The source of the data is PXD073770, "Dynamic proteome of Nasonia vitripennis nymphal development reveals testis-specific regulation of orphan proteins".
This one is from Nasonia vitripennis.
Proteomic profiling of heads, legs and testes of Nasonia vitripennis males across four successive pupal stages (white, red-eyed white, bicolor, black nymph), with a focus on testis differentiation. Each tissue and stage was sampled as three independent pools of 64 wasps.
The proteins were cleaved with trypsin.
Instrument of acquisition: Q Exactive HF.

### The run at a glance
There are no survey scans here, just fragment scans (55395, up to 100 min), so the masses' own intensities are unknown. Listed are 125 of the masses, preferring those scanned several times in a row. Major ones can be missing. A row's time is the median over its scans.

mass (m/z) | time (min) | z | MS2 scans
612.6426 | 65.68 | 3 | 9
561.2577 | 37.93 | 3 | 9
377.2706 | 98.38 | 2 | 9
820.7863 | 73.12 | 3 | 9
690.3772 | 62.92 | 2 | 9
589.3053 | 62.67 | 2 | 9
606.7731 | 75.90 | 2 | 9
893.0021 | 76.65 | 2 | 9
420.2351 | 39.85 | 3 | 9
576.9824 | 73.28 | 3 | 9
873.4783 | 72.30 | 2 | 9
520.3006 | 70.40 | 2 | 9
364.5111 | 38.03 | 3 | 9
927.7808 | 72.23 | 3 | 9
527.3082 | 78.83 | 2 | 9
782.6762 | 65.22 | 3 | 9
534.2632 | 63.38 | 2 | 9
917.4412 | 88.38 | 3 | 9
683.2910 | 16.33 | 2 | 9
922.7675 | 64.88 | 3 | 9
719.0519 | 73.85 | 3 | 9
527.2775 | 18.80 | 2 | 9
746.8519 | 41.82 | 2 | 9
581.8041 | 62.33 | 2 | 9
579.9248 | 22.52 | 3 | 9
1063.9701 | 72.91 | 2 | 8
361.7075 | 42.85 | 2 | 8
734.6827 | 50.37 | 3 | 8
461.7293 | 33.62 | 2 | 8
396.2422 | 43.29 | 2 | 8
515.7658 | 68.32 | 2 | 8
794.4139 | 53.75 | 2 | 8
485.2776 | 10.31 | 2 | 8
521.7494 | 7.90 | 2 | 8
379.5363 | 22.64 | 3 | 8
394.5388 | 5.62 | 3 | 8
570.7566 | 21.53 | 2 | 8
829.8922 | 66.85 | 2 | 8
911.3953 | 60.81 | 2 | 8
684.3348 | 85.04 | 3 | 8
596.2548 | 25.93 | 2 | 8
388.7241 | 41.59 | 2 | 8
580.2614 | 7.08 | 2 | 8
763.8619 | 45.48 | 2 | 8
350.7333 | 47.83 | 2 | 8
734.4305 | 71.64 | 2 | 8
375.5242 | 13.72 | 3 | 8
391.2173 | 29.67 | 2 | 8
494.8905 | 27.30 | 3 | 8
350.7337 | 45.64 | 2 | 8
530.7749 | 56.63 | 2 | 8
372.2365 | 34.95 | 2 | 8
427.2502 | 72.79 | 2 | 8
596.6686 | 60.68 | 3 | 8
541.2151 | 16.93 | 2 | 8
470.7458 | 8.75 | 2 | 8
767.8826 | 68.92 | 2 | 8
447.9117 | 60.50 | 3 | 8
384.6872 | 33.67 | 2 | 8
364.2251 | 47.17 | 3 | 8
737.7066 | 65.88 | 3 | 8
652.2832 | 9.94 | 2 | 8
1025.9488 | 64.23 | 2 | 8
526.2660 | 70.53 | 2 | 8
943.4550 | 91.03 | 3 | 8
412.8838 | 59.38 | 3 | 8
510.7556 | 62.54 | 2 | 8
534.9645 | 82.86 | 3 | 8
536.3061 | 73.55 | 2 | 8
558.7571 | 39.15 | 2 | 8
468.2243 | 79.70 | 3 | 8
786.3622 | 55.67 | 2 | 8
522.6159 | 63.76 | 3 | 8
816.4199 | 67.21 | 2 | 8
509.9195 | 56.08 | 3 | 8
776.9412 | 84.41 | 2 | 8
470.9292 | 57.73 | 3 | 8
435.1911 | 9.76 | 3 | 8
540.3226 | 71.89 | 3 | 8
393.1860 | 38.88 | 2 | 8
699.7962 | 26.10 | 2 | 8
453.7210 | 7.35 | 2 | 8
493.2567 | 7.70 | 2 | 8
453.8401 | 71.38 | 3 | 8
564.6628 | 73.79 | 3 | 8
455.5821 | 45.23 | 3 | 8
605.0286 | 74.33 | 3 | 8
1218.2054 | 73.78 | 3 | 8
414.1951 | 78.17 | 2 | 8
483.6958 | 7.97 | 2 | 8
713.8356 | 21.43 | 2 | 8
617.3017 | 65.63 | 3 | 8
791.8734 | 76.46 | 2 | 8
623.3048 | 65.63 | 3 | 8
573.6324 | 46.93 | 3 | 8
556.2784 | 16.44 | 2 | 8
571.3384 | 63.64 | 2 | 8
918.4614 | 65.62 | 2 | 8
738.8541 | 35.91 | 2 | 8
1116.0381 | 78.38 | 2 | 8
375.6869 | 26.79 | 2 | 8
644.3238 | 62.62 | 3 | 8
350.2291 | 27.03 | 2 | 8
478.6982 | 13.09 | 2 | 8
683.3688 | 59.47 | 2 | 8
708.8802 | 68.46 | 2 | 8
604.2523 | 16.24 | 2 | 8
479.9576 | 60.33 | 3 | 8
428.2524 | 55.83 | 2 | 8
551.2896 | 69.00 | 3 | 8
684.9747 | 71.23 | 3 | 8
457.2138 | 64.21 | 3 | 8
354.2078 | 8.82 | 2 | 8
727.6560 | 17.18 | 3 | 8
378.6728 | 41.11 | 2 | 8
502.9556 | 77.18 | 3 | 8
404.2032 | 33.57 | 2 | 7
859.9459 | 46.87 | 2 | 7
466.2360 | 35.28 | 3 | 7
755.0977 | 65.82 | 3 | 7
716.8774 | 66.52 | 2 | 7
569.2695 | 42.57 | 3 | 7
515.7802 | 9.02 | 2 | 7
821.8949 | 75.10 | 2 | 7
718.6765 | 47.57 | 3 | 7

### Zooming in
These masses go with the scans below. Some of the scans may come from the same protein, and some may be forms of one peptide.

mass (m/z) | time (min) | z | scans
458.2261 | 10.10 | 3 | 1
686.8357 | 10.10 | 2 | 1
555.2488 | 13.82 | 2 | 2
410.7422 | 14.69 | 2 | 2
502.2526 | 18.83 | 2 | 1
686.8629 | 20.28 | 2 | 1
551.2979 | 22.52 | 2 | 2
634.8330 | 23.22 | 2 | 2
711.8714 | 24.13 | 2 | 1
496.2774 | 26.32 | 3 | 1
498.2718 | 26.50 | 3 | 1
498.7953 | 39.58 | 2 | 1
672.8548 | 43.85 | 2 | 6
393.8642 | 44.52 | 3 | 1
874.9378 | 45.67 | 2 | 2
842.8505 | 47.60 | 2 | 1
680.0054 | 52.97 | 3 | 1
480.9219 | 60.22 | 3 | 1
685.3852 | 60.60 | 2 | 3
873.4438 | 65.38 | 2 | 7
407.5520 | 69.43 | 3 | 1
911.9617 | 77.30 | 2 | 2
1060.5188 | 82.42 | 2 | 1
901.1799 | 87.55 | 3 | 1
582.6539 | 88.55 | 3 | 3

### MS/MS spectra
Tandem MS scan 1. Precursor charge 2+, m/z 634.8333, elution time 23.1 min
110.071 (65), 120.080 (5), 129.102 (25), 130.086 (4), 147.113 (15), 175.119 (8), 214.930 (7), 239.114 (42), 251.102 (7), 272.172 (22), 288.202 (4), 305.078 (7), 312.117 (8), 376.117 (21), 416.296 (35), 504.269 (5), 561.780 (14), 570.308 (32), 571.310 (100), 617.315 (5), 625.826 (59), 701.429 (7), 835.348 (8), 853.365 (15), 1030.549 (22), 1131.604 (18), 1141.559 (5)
First choice: HTVDDGLDLRK [near certain, 99%]
From: TATA-binding protein interacting (TIP20) domain-containing protein (A0A7M7G789)
Fragment annotation: 110.07 (H immonium), 625.83 (parent-H2O++), 239.11 (b2), 416.30 (y3), 129.10 (y1-H2O), 1030.55 (y9), 1131.60 (y10), 853.37 (b8), 147.11 (y1), 561.78 (b10++), 835.35 (b8-H2O), 701.43 (y6), 130.09 (y1-NH3)

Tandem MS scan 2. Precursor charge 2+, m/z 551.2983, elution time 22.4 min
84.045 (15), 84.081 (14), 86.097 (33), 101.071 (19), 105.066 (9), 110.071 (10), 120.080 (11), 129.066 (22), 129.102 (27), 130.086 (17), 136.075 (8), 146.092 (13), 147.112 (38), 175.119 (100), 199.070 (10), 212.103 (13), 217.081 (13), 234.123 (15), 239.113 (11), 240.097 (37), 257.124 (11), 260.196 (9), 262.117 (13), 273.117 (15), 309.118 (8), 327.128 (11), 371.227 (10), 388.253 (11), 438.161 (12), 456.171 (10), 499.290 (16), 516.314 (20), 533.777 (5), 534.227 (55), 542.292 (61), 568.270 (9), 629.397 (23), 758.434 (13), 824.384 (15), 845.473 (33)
First choice: QQSEIQQIK [near certain, 99%]
From: Eukaryotic translation initiation factor 3 subunit A (100116055, A0A7M7GFH7)
Fragment annotation: 542.29 (parent-H2O++), 147.11 (y1), 240.10 (b2-NH3), 845.47 (y7), 86.10 (L/I immonium), 129.10 (y1-H2O), 629.40 (y5), 516.31 (y4), 101.07 (a1), 130.09 (y1-NH3), 499.29 (y4-NH3), 824.38 (b7-H2O), 84.05 (E-H2O immonium), 84.08 (K-NH3 immonium), 217.08 (internal SE), 758.43 (y6), 239.11 (b2-H2O), 257.12 (b2), 327.13 (b3-NH3), 388.25 (y3), 456.17 (b4-NH3), 199.07 (internal SE-H2O), 371.23 (y3-NH3), 260.20 (y2), 568.27 (b5-H2O)

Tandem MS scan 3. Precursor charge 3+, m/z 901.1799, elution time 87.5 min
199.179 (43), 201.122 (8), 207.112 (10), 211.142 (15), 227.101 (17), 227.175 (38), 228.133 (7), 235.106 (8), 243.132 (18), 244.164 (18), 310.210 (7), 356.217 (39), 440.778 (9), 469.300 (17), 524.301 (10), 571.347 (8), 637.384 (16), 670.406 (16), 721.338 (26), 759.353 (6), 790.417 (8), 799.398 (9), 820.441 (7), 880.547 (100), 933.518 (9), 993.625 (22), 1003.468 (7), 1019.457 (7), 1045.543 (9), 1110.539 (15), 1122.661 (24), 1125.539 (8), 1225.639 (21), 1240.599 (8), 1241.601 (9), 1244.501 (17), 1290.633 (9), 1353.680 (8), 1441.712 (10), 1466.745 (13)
First choice: ILELLDDKPLDSNLELPIVVDLPK [very likely, 90%]
From: Galectin (A0A7M7QFC1)
Fragment annotation: 880.55 (y8), 199.18 (a2), 356.22 (b3), 227.18 (b2), 1122.66 (y10), 993.63 (y9), 243.13 (internal LE), 244.16 (y2), 469.30 (b4), 670.41 (y6), 211.14 (internal PL), 1466.75 (b13), 440.78 (y8++), 571.35 (y5), 310.21 (internal PIV), 228.13 (y4-NH3++)

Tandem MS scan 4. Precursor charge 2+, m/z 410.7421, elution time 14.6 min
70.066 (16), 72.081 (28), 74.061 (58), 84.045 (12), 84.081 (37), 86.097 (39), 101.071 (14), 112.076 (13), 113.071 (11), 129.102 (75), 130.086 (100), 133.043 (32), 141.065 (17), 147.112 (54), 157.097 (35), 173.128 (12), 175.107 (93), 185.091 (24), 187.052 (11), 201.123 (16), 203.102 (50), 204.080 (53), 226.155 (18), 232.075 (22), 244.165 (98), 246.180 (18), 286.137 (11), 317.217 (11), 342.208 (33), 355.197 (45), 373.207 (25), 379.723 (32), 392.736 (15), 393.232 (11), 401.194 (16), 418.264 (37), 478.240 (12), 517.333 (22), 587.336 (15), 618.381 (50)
First choice: TTTVTAVK [near certain, 99%]
From: TATA-binding protein interacting (TIP20) domain-containing protein (A0A7M7G789)
Fragment annotation: 130.09 (y1-NH3), 175.11 (a2), 129.10 (y1-H2O), 74.06 (a1), 147.11 (y1), 203.10 (b2), 618.38 (y6), 84.08 (K-NH3 immonium), 418.26 (y4), 72.08 (V immonium), 373.21 (internal TVTA), 185.09 (b2-H2O), 517.33 (y5), 246.18 (y2), 201.12 (y4-NH3++), 286.14 (b3-H2O), 317.22 (y3)

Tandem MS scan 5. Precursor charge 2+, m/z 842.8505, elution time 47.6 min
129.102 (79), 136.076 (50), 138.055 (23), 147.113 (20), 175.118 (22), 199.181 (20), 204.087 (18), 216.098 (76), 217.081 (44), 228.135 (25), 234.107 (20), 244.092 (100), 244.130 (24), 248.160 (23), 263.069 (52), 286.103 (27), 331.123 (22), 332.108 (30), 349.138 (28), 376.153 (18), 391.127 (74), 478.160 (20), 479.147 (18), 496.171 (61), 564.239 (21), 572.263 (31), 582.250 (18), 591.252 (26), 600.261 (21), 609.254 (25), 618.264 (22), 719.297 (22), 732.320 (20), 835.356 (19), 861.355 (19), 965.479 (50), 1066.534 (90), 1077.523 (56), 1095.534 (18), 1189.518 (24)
First choice: DSTGGSLNETNLM(ox)DQS [very likely, 90%]
From: TATA-binding protein interacting (TIP20) domain-containing protein (A0A7M7G789)
Fragment annotation: 216.10 (y2-H2O), 391.13 (internal M(ox)DQ), 496.17 (y4), 217.08 (y2-NH3), 332.11 (y3-NH3), 349.14 (y3), 286.10 (b3-H2O), 591.25 (y5-H2O), 609.25 (y5), 1189.52 (b12), 331.12 (y3-H2O), 618.26 (b7), 600.26 (b7-H2O), 732.32 (b8), 478.16 (y4-H2O), 234.11 (y2), 861.36 (b9), 479.15 (y4-NH3), 376.15 (internal LM(ox)D)

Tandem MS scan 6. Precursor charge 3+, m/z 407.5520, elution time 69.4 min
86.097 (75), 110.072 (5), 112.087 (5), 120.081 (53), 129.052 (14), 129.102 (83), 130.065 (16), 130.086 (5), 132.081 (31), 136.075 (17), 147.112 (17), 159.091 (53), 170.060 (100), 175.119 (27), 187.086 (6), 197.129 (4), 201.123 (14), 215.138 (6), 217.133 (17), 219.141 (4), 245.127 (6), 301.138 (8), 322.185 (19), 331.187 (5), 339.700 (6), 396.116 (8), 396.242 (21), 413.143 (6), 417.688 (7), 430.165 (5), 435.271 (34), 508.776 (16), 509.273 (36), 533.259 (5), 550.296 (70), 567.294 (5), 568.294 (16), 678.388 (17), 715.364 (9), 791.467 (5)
First choice: WQDLKDLFR [near certain, 99%]
From: RRM domain-containing protein (A0A7M7Q717)
Fragment annotation: 86.10 (L/I immonium), 550.30 (y4), 159.09 (W immonium), 120.08 (F immonium), 509.27 (y8-NH3++), 435.27 (y3), 175.12 (y1), 396.24 (y6++), 322.19 (y2), 678.39 (y5), 508.78 (y8-H2O++), 339.70 (y5++), 413.14 (b3-NH3), 791.47 (y6), 112.09 (R-NH3 immonium), 430.17 (b3), 331.19 (y5-NH3++)

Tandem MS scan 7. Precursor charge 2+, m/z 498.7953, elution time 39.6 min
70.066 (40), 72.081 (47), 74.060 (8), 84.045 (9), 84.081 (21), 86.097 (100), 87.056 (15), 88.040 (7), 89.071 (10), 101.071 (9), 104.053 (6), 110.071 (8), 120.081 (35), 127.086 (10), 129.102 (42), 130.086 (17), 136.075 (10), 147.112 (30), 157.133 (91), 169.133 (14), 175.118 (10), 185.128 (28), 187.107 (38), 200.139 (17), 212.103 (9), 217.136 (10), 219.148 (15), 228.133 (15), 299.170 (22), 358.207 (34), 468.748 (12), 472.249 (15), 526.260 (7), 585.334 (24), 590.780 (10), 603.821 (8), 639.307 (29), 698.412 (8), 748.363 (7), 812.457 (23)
First choice: AINIINPNK [near certain, 99%]
From: Eukaryotic translation initiation factor 3 subunit A (100116055, A0A7M7GFH7)
Fragment annotation: 86.10 (L/I immonium), 157.13 (a2), 129.10 (y1-H2O), 70.07 (P immonium), 358.21 (y3), 147.11 (y1), 185.13 (b2), 585.33 (y5), 812.46 (y7), 299.17 (b3), 84.08 (K-NH3 immonium), 130.09 (y1-NH3), 200.14 (internal IN-CO), 472.25 (y4), 228.13 (internal IN), 87.06 (N immonium), 212.10 (internal NP), 698.41 (y6)

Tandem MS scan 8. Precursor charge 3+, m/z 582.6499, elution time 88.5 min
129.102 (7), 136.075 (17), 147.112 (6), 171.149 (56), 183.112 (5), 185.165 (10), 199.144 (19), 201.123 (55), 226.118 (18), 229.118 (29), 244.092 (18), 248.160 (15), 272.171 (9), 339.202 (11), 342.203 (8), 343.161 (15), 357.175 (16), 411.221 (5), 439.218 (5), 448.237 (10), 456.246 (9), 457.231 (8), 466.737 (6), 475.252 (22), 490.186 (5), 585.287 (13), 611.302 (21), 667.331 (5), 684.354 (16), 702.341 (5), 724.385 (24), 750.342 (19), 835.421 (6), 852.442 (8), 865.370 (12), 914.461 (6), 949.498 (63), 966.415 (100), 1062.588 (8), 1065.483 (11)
First choice: DLLDQVLPQLYAETK [near certain, 99%]
From: TATA-binding protein interacting (TIP20) domain-containing protein (A0A7M7G789)
Fragment annotation: 949.50 (y8), 201.12 (a2), 229.12 (b2), 724.39 (y6), 475.25 (y8++), 611.30 (y5), 244.09 (internal DQ), 226.12 (internal PQ), 136.08 (Y immonium), 684.35 (b6), 357.18 (internal LDQ), 343.16 (internal DQV), 248.16 (y2), 585.29 (b5), 339.20 (internal LPQ), 448.24 (y4), 456.25 (internal LDQV), 342.20 (b3), 457.23 (b4), 852.44 (y7), 1062.59 (y9), 129.10 (y1-H2O), 835.42 (y7-NH3), 147.11 (y1), 466.74 (y8-NH3++), 702.34 (internal PQLYAE), 439.22 (b4-H2O), 667.33 (b6-NH3)

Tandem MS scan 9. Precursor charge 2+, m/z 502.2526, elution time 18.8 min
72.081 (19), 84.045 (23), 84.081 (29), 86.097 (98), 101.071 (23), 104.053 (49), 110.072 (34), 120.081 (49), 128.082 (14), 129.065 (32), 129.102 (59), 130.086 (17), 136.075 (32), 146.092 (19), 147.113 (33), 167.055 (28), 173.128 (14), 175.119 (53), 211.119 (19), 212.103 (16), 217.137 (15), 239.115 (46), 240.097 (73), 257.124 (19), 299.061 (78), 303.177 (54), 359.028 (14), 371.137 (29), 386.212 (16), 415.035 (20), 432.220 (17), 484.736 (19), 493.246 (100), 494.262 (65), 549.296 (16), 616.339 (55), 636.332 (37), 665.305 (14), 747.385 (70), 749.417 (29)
First choice: QQMIAEQR [near certain, 99%]
From: Eukaryotic translation initiation factor 3 subunit A (100116055, A0A7M7GFH7)
Fragment annotation: 493.25 (parent-H2O++), 86.10 (L/I immonium), 240.10 (b2-NH3), 747.39 (y6), 616.34 (y5), 303.18 (y2), 175.12 (y1), 104.05 (M immonium), 239.12 (b2-H2O), 371.14 (b3-NH3), 101.07 (a1), 84.05 (E-H2O immonium), 257.12 (b2), 432.22 (y3)

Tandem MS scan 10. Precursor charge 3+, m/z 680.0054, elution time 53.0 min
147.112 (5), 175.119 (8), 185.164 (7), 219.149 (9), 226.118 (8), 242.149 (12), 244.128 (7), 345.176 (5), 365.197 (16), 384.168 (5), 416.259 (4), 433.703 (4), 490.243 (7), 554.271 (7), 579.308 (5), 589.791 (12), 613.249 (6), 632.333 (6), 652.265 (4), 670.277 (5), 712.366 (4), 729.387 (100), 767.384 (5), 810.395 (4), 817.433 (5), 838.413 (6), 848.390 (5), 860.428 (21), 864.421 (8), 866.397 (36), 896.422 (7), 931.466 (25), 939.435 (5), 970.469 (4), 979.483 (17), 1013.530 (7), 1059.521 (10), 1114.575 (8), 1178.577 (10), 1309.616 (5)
First choice: EDRPDGPVLQAMPSEQIR [near certain, 99%]
From: Eukaryotic translation initiation factor 3 subunit A (100116055, A0A7M7GFH7)
Fragment annotation: 729.39 (y6), 866.40 (b8), 931.47 (y8), 860.43 (y7), 979.48 (b9), 365.20 (y6++), 589.79 (b11++), 242.15 (internal LQ), 1059.52 (y9), 1178.58 (b11), 175.12 (y1), 490.24 (b9++), 554.27 (b10++), 632.33 (y5), 848.39 (b8-H2O), 384.17 (b7++), 579.31 (internal PDGPVL), 1309.62 (b12), 670.28 (b6), 712.37 (y6-NH3), 433.70 (b8++), 416.26 (y3), 652.27 (b6-H2O)

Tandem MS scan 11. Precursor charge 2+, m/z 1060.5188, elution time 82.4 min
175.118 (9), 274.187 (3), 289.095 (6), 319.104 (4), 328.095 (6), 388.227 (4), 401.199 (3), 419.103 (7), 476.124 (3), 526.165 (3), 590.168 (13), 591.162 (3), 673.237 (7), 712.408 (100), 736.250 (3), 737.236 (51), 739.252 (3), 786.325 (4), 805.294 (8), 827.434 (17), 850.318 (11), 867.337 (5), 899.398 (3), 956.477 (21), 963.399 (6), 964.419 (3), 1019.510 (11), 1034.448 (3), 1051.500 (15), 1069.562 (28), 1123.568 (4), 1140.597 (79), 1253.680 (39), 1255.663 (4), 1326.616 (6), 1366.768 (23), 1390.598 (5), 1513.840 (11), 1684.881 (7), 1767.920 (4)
First choice: QC(cam)M(ox)GNFLIALEDPNLNVR [near certain, 99%]
From: TATA-binding protein interacting (TIP20) domain-containing protein (A0A7M7G789)
Fragment annotation: 712.41 (y6), 1140.60 (y10), 737.24 (b6-NH3), 1253.68 (y11), 1069.56 (y9), 1366.77 (y12), 956.48 (y8), 827.43 (y7), 1051.50 (parent-H2O++), 590.17 (b5-NH3), 1513.84 (y13), 850.32 (b7-NH3), 175.12 (y1), 419.10 (b3-NH3), 289.10 (b2), 963.40 (b8-NH3), 1390.60 (b12-H2O), 319.10 (internal M(ox)GN), 1123.57 (y10-NH3), 388.23 (y3), 1034.45 (b9-NH3), 274.19 (y2), 476.12 (b4-NH3), 736.25 (b6-H2O)

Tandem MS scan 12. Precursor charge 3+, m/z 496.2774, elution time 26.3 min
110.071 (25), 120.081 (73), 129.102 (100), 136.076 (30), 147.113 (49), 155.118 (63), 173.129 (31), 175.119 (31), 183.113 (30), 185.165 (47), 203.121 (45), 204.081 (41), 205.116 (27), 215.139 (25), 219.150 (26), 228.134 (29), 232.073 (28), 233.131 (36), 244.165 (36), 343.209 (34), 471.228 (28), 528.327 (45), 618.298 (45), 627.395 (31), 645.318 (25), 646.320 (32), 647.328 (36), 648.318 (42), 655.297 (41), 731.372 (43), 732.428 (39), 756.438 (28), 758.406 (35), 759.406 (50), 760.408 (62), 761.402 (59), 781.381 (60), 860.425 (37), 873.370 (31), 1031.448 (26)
First choice: RANEFIEVGKPAR [near certain, 99%]
From: Eukaryotic translation initiation factor 3 subunit A (100116055, A0A7M7GFH7)
Fragment annotation: 120.08 (F immonium), 528.33 (y5), 618.30 (b5), 860.43 (b7), 343.21 (y3), 175.12 (y1), 627.40 (y6), 756.44 (y7), 471.23 (b4)

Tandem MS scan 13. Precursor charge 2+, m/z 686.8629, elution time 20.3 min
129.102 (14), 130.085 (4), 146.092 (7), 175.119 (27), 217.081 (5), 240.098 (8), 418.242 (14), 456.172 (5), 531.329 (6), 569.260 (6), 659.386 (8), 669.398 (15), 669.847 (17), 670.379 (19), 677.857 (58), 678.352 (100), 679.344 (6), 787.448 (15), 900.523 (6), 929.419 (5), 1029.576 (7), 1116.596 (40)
Relative to scan 2, the neutral mass is about 271.13 Da heavier. Shifted by that mass: that scan's y1 to 418.24 (y3 here), y2 to 531.33 (y4 here), y3 to 659.39 (y5 here), y4 to 787.45 (y6 here), y5 to 900.52 (y7 here).
First choice: QQSEIQQIKDR [near certain, 99%]
From: Eukaryotic translation initiation factor 3 subunit A (100116055, A0A7M7GFH7)
Fragment annotation: 678.35 (parent-NH3++), 677.86 (parent-H2O++), 1116.60 (y9), 175.12 (y1), 787.45 (y6), 418.24 (y3), 240.10 (b2-NH3), 659.39 (y5), 1029.58 (y8), 900.52 (y7), 569.26 (b5-NH3), 531.33 (y4), 217.08 (internal SE), 456.17 (b4-NH3)

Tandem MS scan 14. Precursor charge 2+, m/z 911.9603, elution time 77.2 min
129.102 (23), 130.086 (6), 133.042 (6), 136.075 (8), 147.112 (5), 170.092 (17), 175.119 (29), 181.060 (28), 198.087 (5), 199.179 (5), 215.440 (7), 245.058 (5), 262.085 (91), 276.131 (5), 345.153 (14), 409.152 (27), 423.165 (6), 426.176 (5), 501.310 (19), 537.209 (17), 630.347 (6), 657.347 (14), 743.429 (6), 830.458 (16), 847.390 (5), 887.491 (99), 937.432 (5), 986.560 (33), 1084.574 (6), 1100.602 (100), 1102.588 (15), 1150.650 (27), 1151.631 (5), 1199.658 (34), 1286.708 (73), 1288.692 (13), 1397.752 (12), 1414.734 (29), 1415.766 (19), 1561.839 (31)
First choice: NM(ox)FQSVNVGSLENVIR [near certain, 99%]
From: Eukaryotic translation initiation factor 3 subunit A (100116055, A0A7M7GFH7)
Fragment annotation: 1100.60 (y10), 887.49 (y8), 262.09 (b2), 1286.71 (y12), 1199.66 (y11), 986.56 (y9), 1561.84 (y14), 175.12 (y1), 409.15 (b3), 501.31 (y4), 537.21 (b4), 830.46 (y7), 345.15 (b3-CH4SO), 1397.75 (y13-NH3), 630.35 (y5), 423.17 (internal M(ox)FQ), 743.43 (y6), 245.06 (b2-NH3), 198.09 (b2-CH4SO), 276.13 (internal FQ)

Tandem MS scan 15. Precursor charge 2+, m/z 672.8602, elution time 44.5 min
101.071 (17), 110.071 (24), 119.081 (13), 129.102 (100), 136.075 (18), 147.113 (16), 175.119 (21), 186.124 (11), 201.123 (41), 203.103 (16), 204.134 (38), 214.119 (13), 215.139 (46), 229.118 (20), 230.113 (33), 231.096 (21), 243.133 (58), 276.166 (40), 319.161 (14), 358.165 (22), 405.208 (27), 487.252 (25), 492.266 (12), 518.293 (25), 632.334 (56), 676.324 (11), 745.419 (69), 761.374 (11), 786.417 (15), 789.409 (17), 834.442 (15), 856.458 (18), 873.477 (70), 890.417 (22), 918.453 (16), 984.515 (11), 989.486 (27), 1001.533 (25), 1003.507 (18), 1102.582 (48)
First choice: LETQQLNLETR [near certain, 99%]
From: Eukaryotic translation initiation factor 3 subunit A (100116055, A0A7M7GFH7)
Fragment annotation: 873.48 (y7), 745.42 (y6), 243.13 (b2), 632.33 (y5), 1102.58 (y9), 215.14 (a2), 276.17 (y2), 230.11 (internal TQ), 405.21 (y3), 518.29 (y4), 1001.53 (y8), 175.12 (y1), 231.10 (internal ET), 856.46 (y7-NH3), 101.07 (Q immonium), 203.10 (internal ET-CO), 492.27 (y8-H2O++), 984.52 (y8-NH3)

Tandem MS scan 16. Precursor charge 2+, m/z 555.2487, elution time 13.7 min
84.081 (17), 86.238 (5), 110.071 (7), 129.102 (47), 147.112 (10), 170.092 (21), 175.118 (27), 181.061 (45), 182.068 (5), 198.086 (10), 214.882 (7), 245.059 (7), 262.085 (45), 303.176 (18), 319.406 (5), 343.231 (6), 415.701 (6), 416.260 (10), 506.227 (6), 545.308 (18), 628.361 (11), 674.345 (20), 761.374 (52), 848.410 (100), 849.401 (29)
First choice: NM(ox)SSEELQR [near certain, 99%]
From: Eukaryotic translation initiation factor 3 subunit A (100116055, A0A7M7GFH7)
Fragment annotation: 848.41 (y7), 761.37 (y6), 262.09 (b2), 175.12 (y1), 674.35 (y5), 303.18 (y2), 198.09 (b2-CH4SO), 416.26 (y3), 245.06 (b2-NH3), 415.70 (y7-H2O++)

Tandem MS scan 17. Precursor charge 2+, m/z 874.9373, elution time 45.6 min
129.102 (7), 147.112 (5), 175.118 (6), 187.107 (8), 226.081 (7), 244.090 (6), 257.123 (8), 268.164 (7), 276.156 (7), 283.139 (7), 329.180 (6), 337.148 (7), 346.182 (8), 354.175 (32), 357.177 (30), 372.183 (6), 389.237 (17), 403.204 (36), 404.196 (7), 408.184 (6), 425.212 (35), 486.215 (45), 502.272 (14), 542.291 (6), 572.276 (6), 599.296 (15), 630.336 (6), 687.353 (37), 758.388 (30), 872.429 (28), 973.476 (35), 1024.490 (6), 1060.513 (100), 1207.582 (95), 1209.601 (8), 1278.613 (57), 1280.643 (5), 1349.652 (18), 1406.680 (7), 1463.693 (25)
First choice: VSVGGAAFSTNAGQVGGNR [near certain, 99%]
From: RRM domain-containing protein (A0A7M7Q717)
Fragment annotation: 1060.51 (y11), 1207.58 (y12), 1278.61 (y13), 687.35 (y7), 403.20 (y4), 973.48 (y10), 758.39 (y8), 872.43 (y9), 1463.69 (y16), 1349.65 (y14), 502.27 (y5), 187.11 (b2), 257.12 (internal AGQ), 346.18 (y3), 1406.68 (y15), 268.16 (b3-H2O), 630.34 (y6), 542.29 (b7), 175.12 (y1)

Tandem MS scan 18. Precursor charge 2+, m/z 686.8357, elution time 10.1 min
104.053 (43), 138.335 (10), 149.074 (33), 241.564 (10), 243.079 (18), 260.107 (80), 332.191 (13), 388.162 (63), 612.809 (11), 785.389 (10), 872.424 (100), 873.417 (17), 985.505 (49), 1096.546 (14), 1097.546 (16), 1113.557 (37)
First choice: MQQISQTSHGQK [very likely, 90%]
From: Eukaryotic translation initiation factor 3 subunit A (100116055, A0A7M7GFH7)
Fragment annotation: 872.42 (y8), 260.11 (b2), 388.16 (b3), 985.51 (y9), 104.05 (M immonium), 1113.56 (y10), 243.08 (b2-NH3), 1097.55 (y10-NH3 isotope), 1096.55 (y10-NH3), 332.19 (y3), 612.81 (y11-NH3++), 785.39 (y7)

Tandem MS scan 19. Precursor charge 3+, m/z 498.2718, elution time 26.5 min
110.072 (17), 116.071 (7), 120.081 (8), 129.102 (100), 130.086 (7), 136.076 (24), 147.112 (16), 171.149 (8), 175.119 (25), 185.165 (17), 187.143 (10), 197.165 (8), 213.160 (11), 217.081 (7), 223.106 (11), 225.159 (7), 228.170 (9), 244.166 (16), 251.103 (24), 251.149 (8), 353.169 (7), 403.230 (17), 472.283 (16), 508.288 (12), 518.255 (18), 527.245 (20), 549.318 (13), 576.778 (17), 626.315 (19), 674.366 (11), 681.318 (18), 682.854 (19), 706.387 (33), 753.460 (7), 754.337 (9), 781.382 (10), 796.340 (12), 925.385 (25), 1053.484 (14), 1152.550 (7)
First choice: KLVVKEDYDVER [near certain, 99%]
From: RRM domain-containing protein (A0A7M7Q717)
Fragment annotation: 925.39 (y7), 175.12 (y1), 136.08 (Y immonium), 527.25 (y8++), 682.85 (y11++), 626.32 (y10++), 518.26 (y4), 681.32 (y5), 403.23 (y3), 576.78 (y9++), 1053.48 (y8), 796.34 (y6), 225.16 (b2-NH3), 1152.55 (y9)

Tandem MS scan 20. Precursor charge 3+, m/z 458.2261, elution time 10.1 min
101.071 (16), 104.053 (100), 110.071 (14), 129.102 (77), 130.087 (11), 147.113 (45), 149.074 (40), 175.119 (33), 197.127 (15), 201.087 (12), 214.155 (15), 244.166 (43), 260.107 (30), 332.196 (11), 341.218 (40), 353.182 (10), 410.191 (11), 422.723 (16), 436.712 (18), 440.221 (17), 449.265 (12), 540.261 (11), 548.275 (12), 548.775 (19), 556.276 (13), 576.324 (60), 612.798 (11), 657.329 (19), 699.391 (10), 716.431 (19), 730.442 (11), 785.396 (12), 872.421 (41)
The same neutral mass as scan 18, in a different charge state and at about the same time. Recurring here: that scan's b2, y3, y7 and y8.
First choice: MQQISQTSHGQK [near certain, 99%]
From: Eukaryotic translation initiation factor 3 subunit A (100116055, A0A7M7GFH7)
Fragment annotation: 104.05 (M immonium), 129.10 (y1-H2O), 147.11 (y1), 872.42 (y8), 260.11 (b2), 657.33 (y6), 548.78 (y10-NH3++), 436.71 (y8++), 101.07 (Q immonium), 110.07 (H immonium), 556.28 (y5), 548.28 (y10-H2O++), 785.40 (y7), 332.20 (y3), 130.09 (y1-NH3), 612.80 (y11-NH3++)

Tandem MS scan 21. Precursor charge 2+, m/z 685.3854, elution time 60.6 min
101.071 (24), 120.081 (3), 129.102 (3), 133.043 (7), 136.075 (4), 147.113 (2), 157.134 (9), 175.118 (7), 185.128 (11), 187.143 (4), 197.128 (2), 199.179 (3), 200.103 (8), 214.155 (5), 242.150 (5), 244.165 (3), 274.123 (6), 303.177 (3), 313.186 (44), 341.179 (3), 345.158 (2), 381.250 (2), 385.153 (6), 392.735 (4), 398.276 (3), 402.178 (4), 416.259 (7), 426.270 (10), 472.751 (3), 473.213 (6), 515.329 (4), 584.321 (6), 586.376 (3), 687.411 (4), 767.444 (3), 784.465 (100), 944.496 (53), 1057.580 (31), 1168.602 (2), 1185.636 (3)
First choice: LAQLC(cam)PTAVLQR [near certain, 99%]
From: TATA-binding protein interacting (TIP20) domain-containing protein (A0A7M7G789)
Fragment annotation: 784.47 (y7), 944.50 (y8), 313.19 (b3), 1057.58 (y9), 101.07 (Q immonium), 185.13 (b2), 426.27 (b4), 157.13 (a2), 200.10 (internal AQ), 133.04 (C(cam) immonium), 416.26 (y3), 175.12 (y1), 584.32 (y10-H2O++), 274.12 (internal LC(cam)), 473.21 (internal AQLC(cam)), 214.16 (internal QL-CO), 242.15 (internal QL), 687.41 (y6), 402.18 (internal QLC(cam)), 515.33 (y4), 392.74 (y7++), 472.75 (y8++), 398.28 (a4), 1185.64 (y10), 303.18 (y2), 767.44 (y7-NH3), 1168.60 (y10-NH3)

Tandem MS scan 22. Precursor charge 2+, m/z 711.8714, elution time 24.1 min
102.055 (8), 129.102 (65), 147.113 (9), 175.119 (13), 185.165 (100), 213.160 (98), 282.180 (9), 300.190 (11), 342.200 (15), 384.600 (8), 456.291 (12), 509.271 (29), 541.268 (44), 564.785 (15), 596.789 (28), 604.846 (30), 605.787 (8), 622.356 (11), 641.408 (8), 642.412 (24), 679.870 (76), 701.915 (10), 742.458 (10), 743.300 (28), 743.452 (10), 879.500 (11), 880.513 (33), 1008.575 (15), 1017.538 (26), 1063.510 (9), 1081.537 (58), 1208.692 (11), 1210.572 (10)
First choice: LVEPLKSTC(cam)TM(ox)K [very likely, 90%]
From: TATA-binding protein interacting (TIP20) domain-containing protein (A0A7M7G789)
Fragment annotation: 185.17 (a2), 213.16 (b2), 679.87 (parent-CH4SO++), 129.10 (y1-H2O), 1081.54 (y9), 541.27 (y9++), 509.27 (y9-CH4SO++), 596.79 (y10-H2O++), 743.30 (y6), 1017.54 (y9-CH4SO), 342.20 (b3), 1210.57 (y10), 1063.51 (y9-H2O), 147.11 (y1), 102.06 (E immonium), 605.79 (y10++)

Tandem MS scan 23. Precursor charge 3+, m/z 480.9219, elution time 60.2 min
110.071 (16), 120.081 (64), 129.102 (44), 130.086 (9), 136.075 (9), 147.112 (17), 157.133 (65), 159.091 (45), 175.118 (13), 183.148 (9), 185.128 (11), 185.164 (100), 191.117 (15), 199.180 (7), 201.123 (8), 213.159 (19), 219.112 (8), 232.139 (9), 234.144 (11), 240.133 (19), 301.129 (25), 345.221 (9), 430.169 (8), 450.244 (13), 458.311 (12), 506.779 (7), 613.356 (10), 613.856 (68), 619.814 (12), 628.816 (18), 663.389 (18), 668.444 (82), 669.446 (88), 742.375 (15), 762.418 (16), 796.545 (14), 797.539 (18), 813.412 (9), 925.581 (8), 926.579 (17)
First choice: AIEDIHGLMNLSK [near certain, 99%]
From: Eukaryotic translation initiation factor 3 subunit A (100116055, A0A7M7GFH7)
Fragment annotation: 157.13 (a2), 129.10 (y1-H2O), 628.82 (y11++), 147.11 (y1), 110.07 (H immonium), 762.42 (y7), 450.24 (y8++), 619.81 (y11-H2O++), 185.13 (b2), 234.14 (y2), 130.09 (y1-NH3), 506.78 (y9++)

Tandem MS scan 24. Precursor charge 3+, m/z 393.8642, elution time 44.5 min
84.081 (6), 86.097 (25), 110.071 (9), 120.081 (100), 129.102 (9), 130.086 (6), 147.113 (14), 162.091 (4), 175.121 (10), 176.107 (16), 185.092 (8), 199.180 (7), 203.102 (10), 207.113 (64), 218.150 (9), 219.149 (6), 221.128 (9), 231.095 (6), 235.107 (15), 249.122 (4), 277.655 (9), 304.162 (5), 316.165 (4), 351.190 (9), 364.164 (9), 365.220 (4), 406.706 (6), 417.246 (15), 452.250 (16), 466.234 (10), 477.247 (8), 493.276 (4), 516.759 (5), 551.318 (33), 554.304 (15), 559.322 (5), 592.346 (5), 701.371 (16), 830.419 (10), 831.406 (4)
First choice: FTTEFHLER [near certain, 99%]
From: Eukaryotic translation initiation factor 3 subunit A (100116055, A0A7M7GFH7)
Fragment annotation: 120.08 (F immonium), 86.10 (L/I immonium), 701.37 (y5), 554.30 (y4), 417.25 (y3), 175.12 (y1), 466.23 (y7++), 203.10 (internal TT), 830.42 (y6), 221.13 (a2), 351.19 (y5++), 277.66 (y4++), 110.07 (H immonium), 185.09 (internal TT-H2O), 406.71 (y6-H2O++), 516.76 (y8++), 304.16 (y2), 249.12 (b2)
Probable co-eluting peptide: LLHEVLLGC(cam)K/3 at m/z 394.56, with 147.11 (y1), 364.16 (y3), 477.25 (y4), 493.28 (b4), 592.35 (b5)

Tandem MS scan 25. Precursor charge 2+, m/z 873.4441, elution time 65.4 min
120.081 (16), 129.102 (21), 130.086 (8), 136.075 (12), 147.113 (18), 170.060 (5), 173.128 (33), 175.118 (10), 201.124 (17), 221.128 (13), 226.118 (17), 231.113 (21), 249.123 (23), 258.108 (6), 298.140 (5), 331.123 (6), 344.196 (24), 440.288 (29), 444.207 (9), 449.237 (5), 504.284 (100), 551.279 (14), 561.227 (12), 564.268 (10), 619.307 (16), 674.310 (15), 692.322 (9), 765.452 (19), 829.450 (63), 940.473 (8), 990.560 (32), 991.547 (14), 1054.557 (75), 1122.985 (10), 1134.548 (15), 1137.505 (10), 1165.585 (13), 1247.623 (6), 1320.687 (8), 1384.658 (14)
First choice: FTISDQPQPIDPM(ox)LK [near certain, 99%]
From: TATA-binding protein interacting (TIP20) domain-containing protein (A0A7M7G789)
Fragment annotation: 504.28 (y4), 1054.56 (y9), 829.45 (y7), 173.13 (internal IS-CO), 990.56 (y9-CH4SO), 440.29 (y4-CH4SO), 344.20 (b3-H2O), 249.12 (b2), 231.11 (b2-H2O), 129.10 (y1-H2O), 765.45 (y7-CH4SO), 147.11 (y1), 201.12 (internal IS), 226.12 (internal QP), 619.31 (y5), 120.08 (F immonium), 674.31 (b6-H2O), 1384.66 (y12), 551.28 (internal PQPID), 1165.59 (y10-NH3), 221.13 (a2), 564.27 (b5), 444.21 (internal ISDQ), 692.32 (b6), 130.09 (y1-NH3), 940.47 (y8-NH3), 331.12 (internal SDQ), 449.24 (b4)

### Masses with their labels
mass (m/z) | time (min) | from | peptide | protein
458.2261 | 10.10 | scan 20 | MQQISQTSHGQK | Eukaryotic translation initiation factor 3 subunit A (A0A7M7GFH7)
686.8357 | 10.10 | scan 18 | MQQISQTSHGQK | Eukaryotic translation initiation factor 3 subunit A (A0A7M7GFH7)
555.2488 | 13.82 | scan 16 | NM(ox)SSEELQR | Eukaryotic translation initiation factor 3 subunit A (A0A7M7GFH7)
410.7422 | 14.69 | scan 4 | TTTVTAVK | TATA-binding protein interacting (TIP20) domain-containing protein (A0A7M7G789)
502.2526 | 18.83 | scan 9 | QQMIAEQR | Eukaryotic translation initiation factor 3 subunit A (A0A7M7GFH7)
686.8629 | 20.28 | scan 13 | QQSEIQQIKDR | Eukaryotic translation initiation factor 3 subunit A (A0A7M7GFH7)
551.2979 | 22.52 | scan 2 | QQSEIQQIK | Eukaryotic translation initiation factor 3 subunit A (A0A7M7GFH7)
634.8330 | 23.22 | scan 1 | HTVDDGLDLRK | TATA-binding protein interacting (TIP20) domain-containing protein (A0A7M7G789)
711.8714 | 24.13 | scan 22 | LVEPLKSTC(cam)TM(ox)K | TATA-binding protein interacting (TIP20) domain-containing protein (A0A7M7G789)
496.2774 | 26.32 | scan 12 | RANEFIEVGKPAR | Eukaryotic translation initiation factor 3 subunit A (A0A7M7GFH7)
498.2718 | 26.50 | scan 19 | KLVVKEDYDVER | RRM domain-containing protein (A0A7M7Q717)
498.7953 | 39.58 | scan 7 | AINIINPNK | Eukaryotic translation initiation factor 3 subunit A (A0A7M7GFH7)
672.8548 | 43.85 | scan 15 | LETQQLNLETR | Eukaryotic translation initiation factor 3 subunit A (A0A7M7GFH7)
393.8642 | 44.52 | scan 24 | FTTEFHLER | Eukaryotic translation initiation factor 3 subunit A (A0A7M7GFH7)
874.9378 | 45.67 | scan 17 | VSVGGAAFSTNAGQVGGNR | RRM domain-containing protein (A0A7M7Q717)
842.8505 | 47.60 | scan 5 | DSTGGSLNETNLM(ox)DQS | TATA-binding protein interacting (TIP20) domain-containing protein (A0A7M7G789)
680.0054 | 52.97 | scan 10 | EDRPDGPVLQAMPSEQIR | Eukaryotic translation initiation factor 3 subunit A (A0A7M7GFH7)
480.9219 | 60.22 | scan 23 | AIEDIHGLMNLSK | Eukaryotic translation initiation factor 3 subunit A (A0A7M7GFH7)
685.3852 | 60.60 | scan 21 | LAQLC(cam)PTAVLQR | TATA-binding protein interacting (TIP20) domain-containing protein (A0A7M7G789)
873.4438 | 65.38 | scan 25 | FTISDQPQPIDPM(ox)LK | TATA-binding protein interacting (TIP20) domain-containing protein (A0A7M7G789)
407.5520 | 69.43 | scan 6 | WQDLKDLFR | RRM domain-containing protein (A0A7M7Q717)
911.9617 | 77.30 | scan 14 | NM(ox)FQSVNVGSLENVIR | Eukaryotic translation initiation factor 3 subunit A (A0A7M7GFH7)
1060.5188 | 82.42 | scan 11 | QC(cam)M(ox)GNFLIALEDPNLNVR | TATA-binding protein interacting (TIP20) domain-containing protein (A0A7M7G789)
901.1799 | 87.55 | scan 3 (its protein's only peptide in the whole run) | ILELLDDKPLDSNLELPIVVDLPK | Galectin (A0A7M7QFC1) (rests on one peptide)
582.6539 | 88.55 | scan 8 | DLLDQVLPQLYAETK | TATA-binding protein interacting (TIP20) domain-containing protein (A0A7M7G789)

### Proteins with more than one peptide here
- Scans 1, 4, 5, 8, 11, 21, 22 and 25: 8 peptides of TATA-binding protein interacting (TIP20) domain-containing protein (A0A7M7G789). These scans cover residues 986-1026, 1046-1060, 1076-1086, 1133-1144, 1148-1159 and 1221-1236 of its 1236 residues.
- Scans 2, 7, 9, 10, 12, 13, 14, 15, 16, 18, 20, 23 and 24: 12 peptides of Eukaryotic translation initiation factor 3 subunit A (100116055, A0A7M7GFH7). These scans cover residues 14-26, 78-93, 225-235, 254-266, 311-319, 461-469, 503-520, 533-541, 603-610, 624-634 and 640-651 of its 1083 residues.
- Scans 6, 17 and 19: 3 peptides of RRM domain-containing protein (A0A7M7Q717). These scans cover residues 73-81, 130-141 and 476-494 of its 574 residues.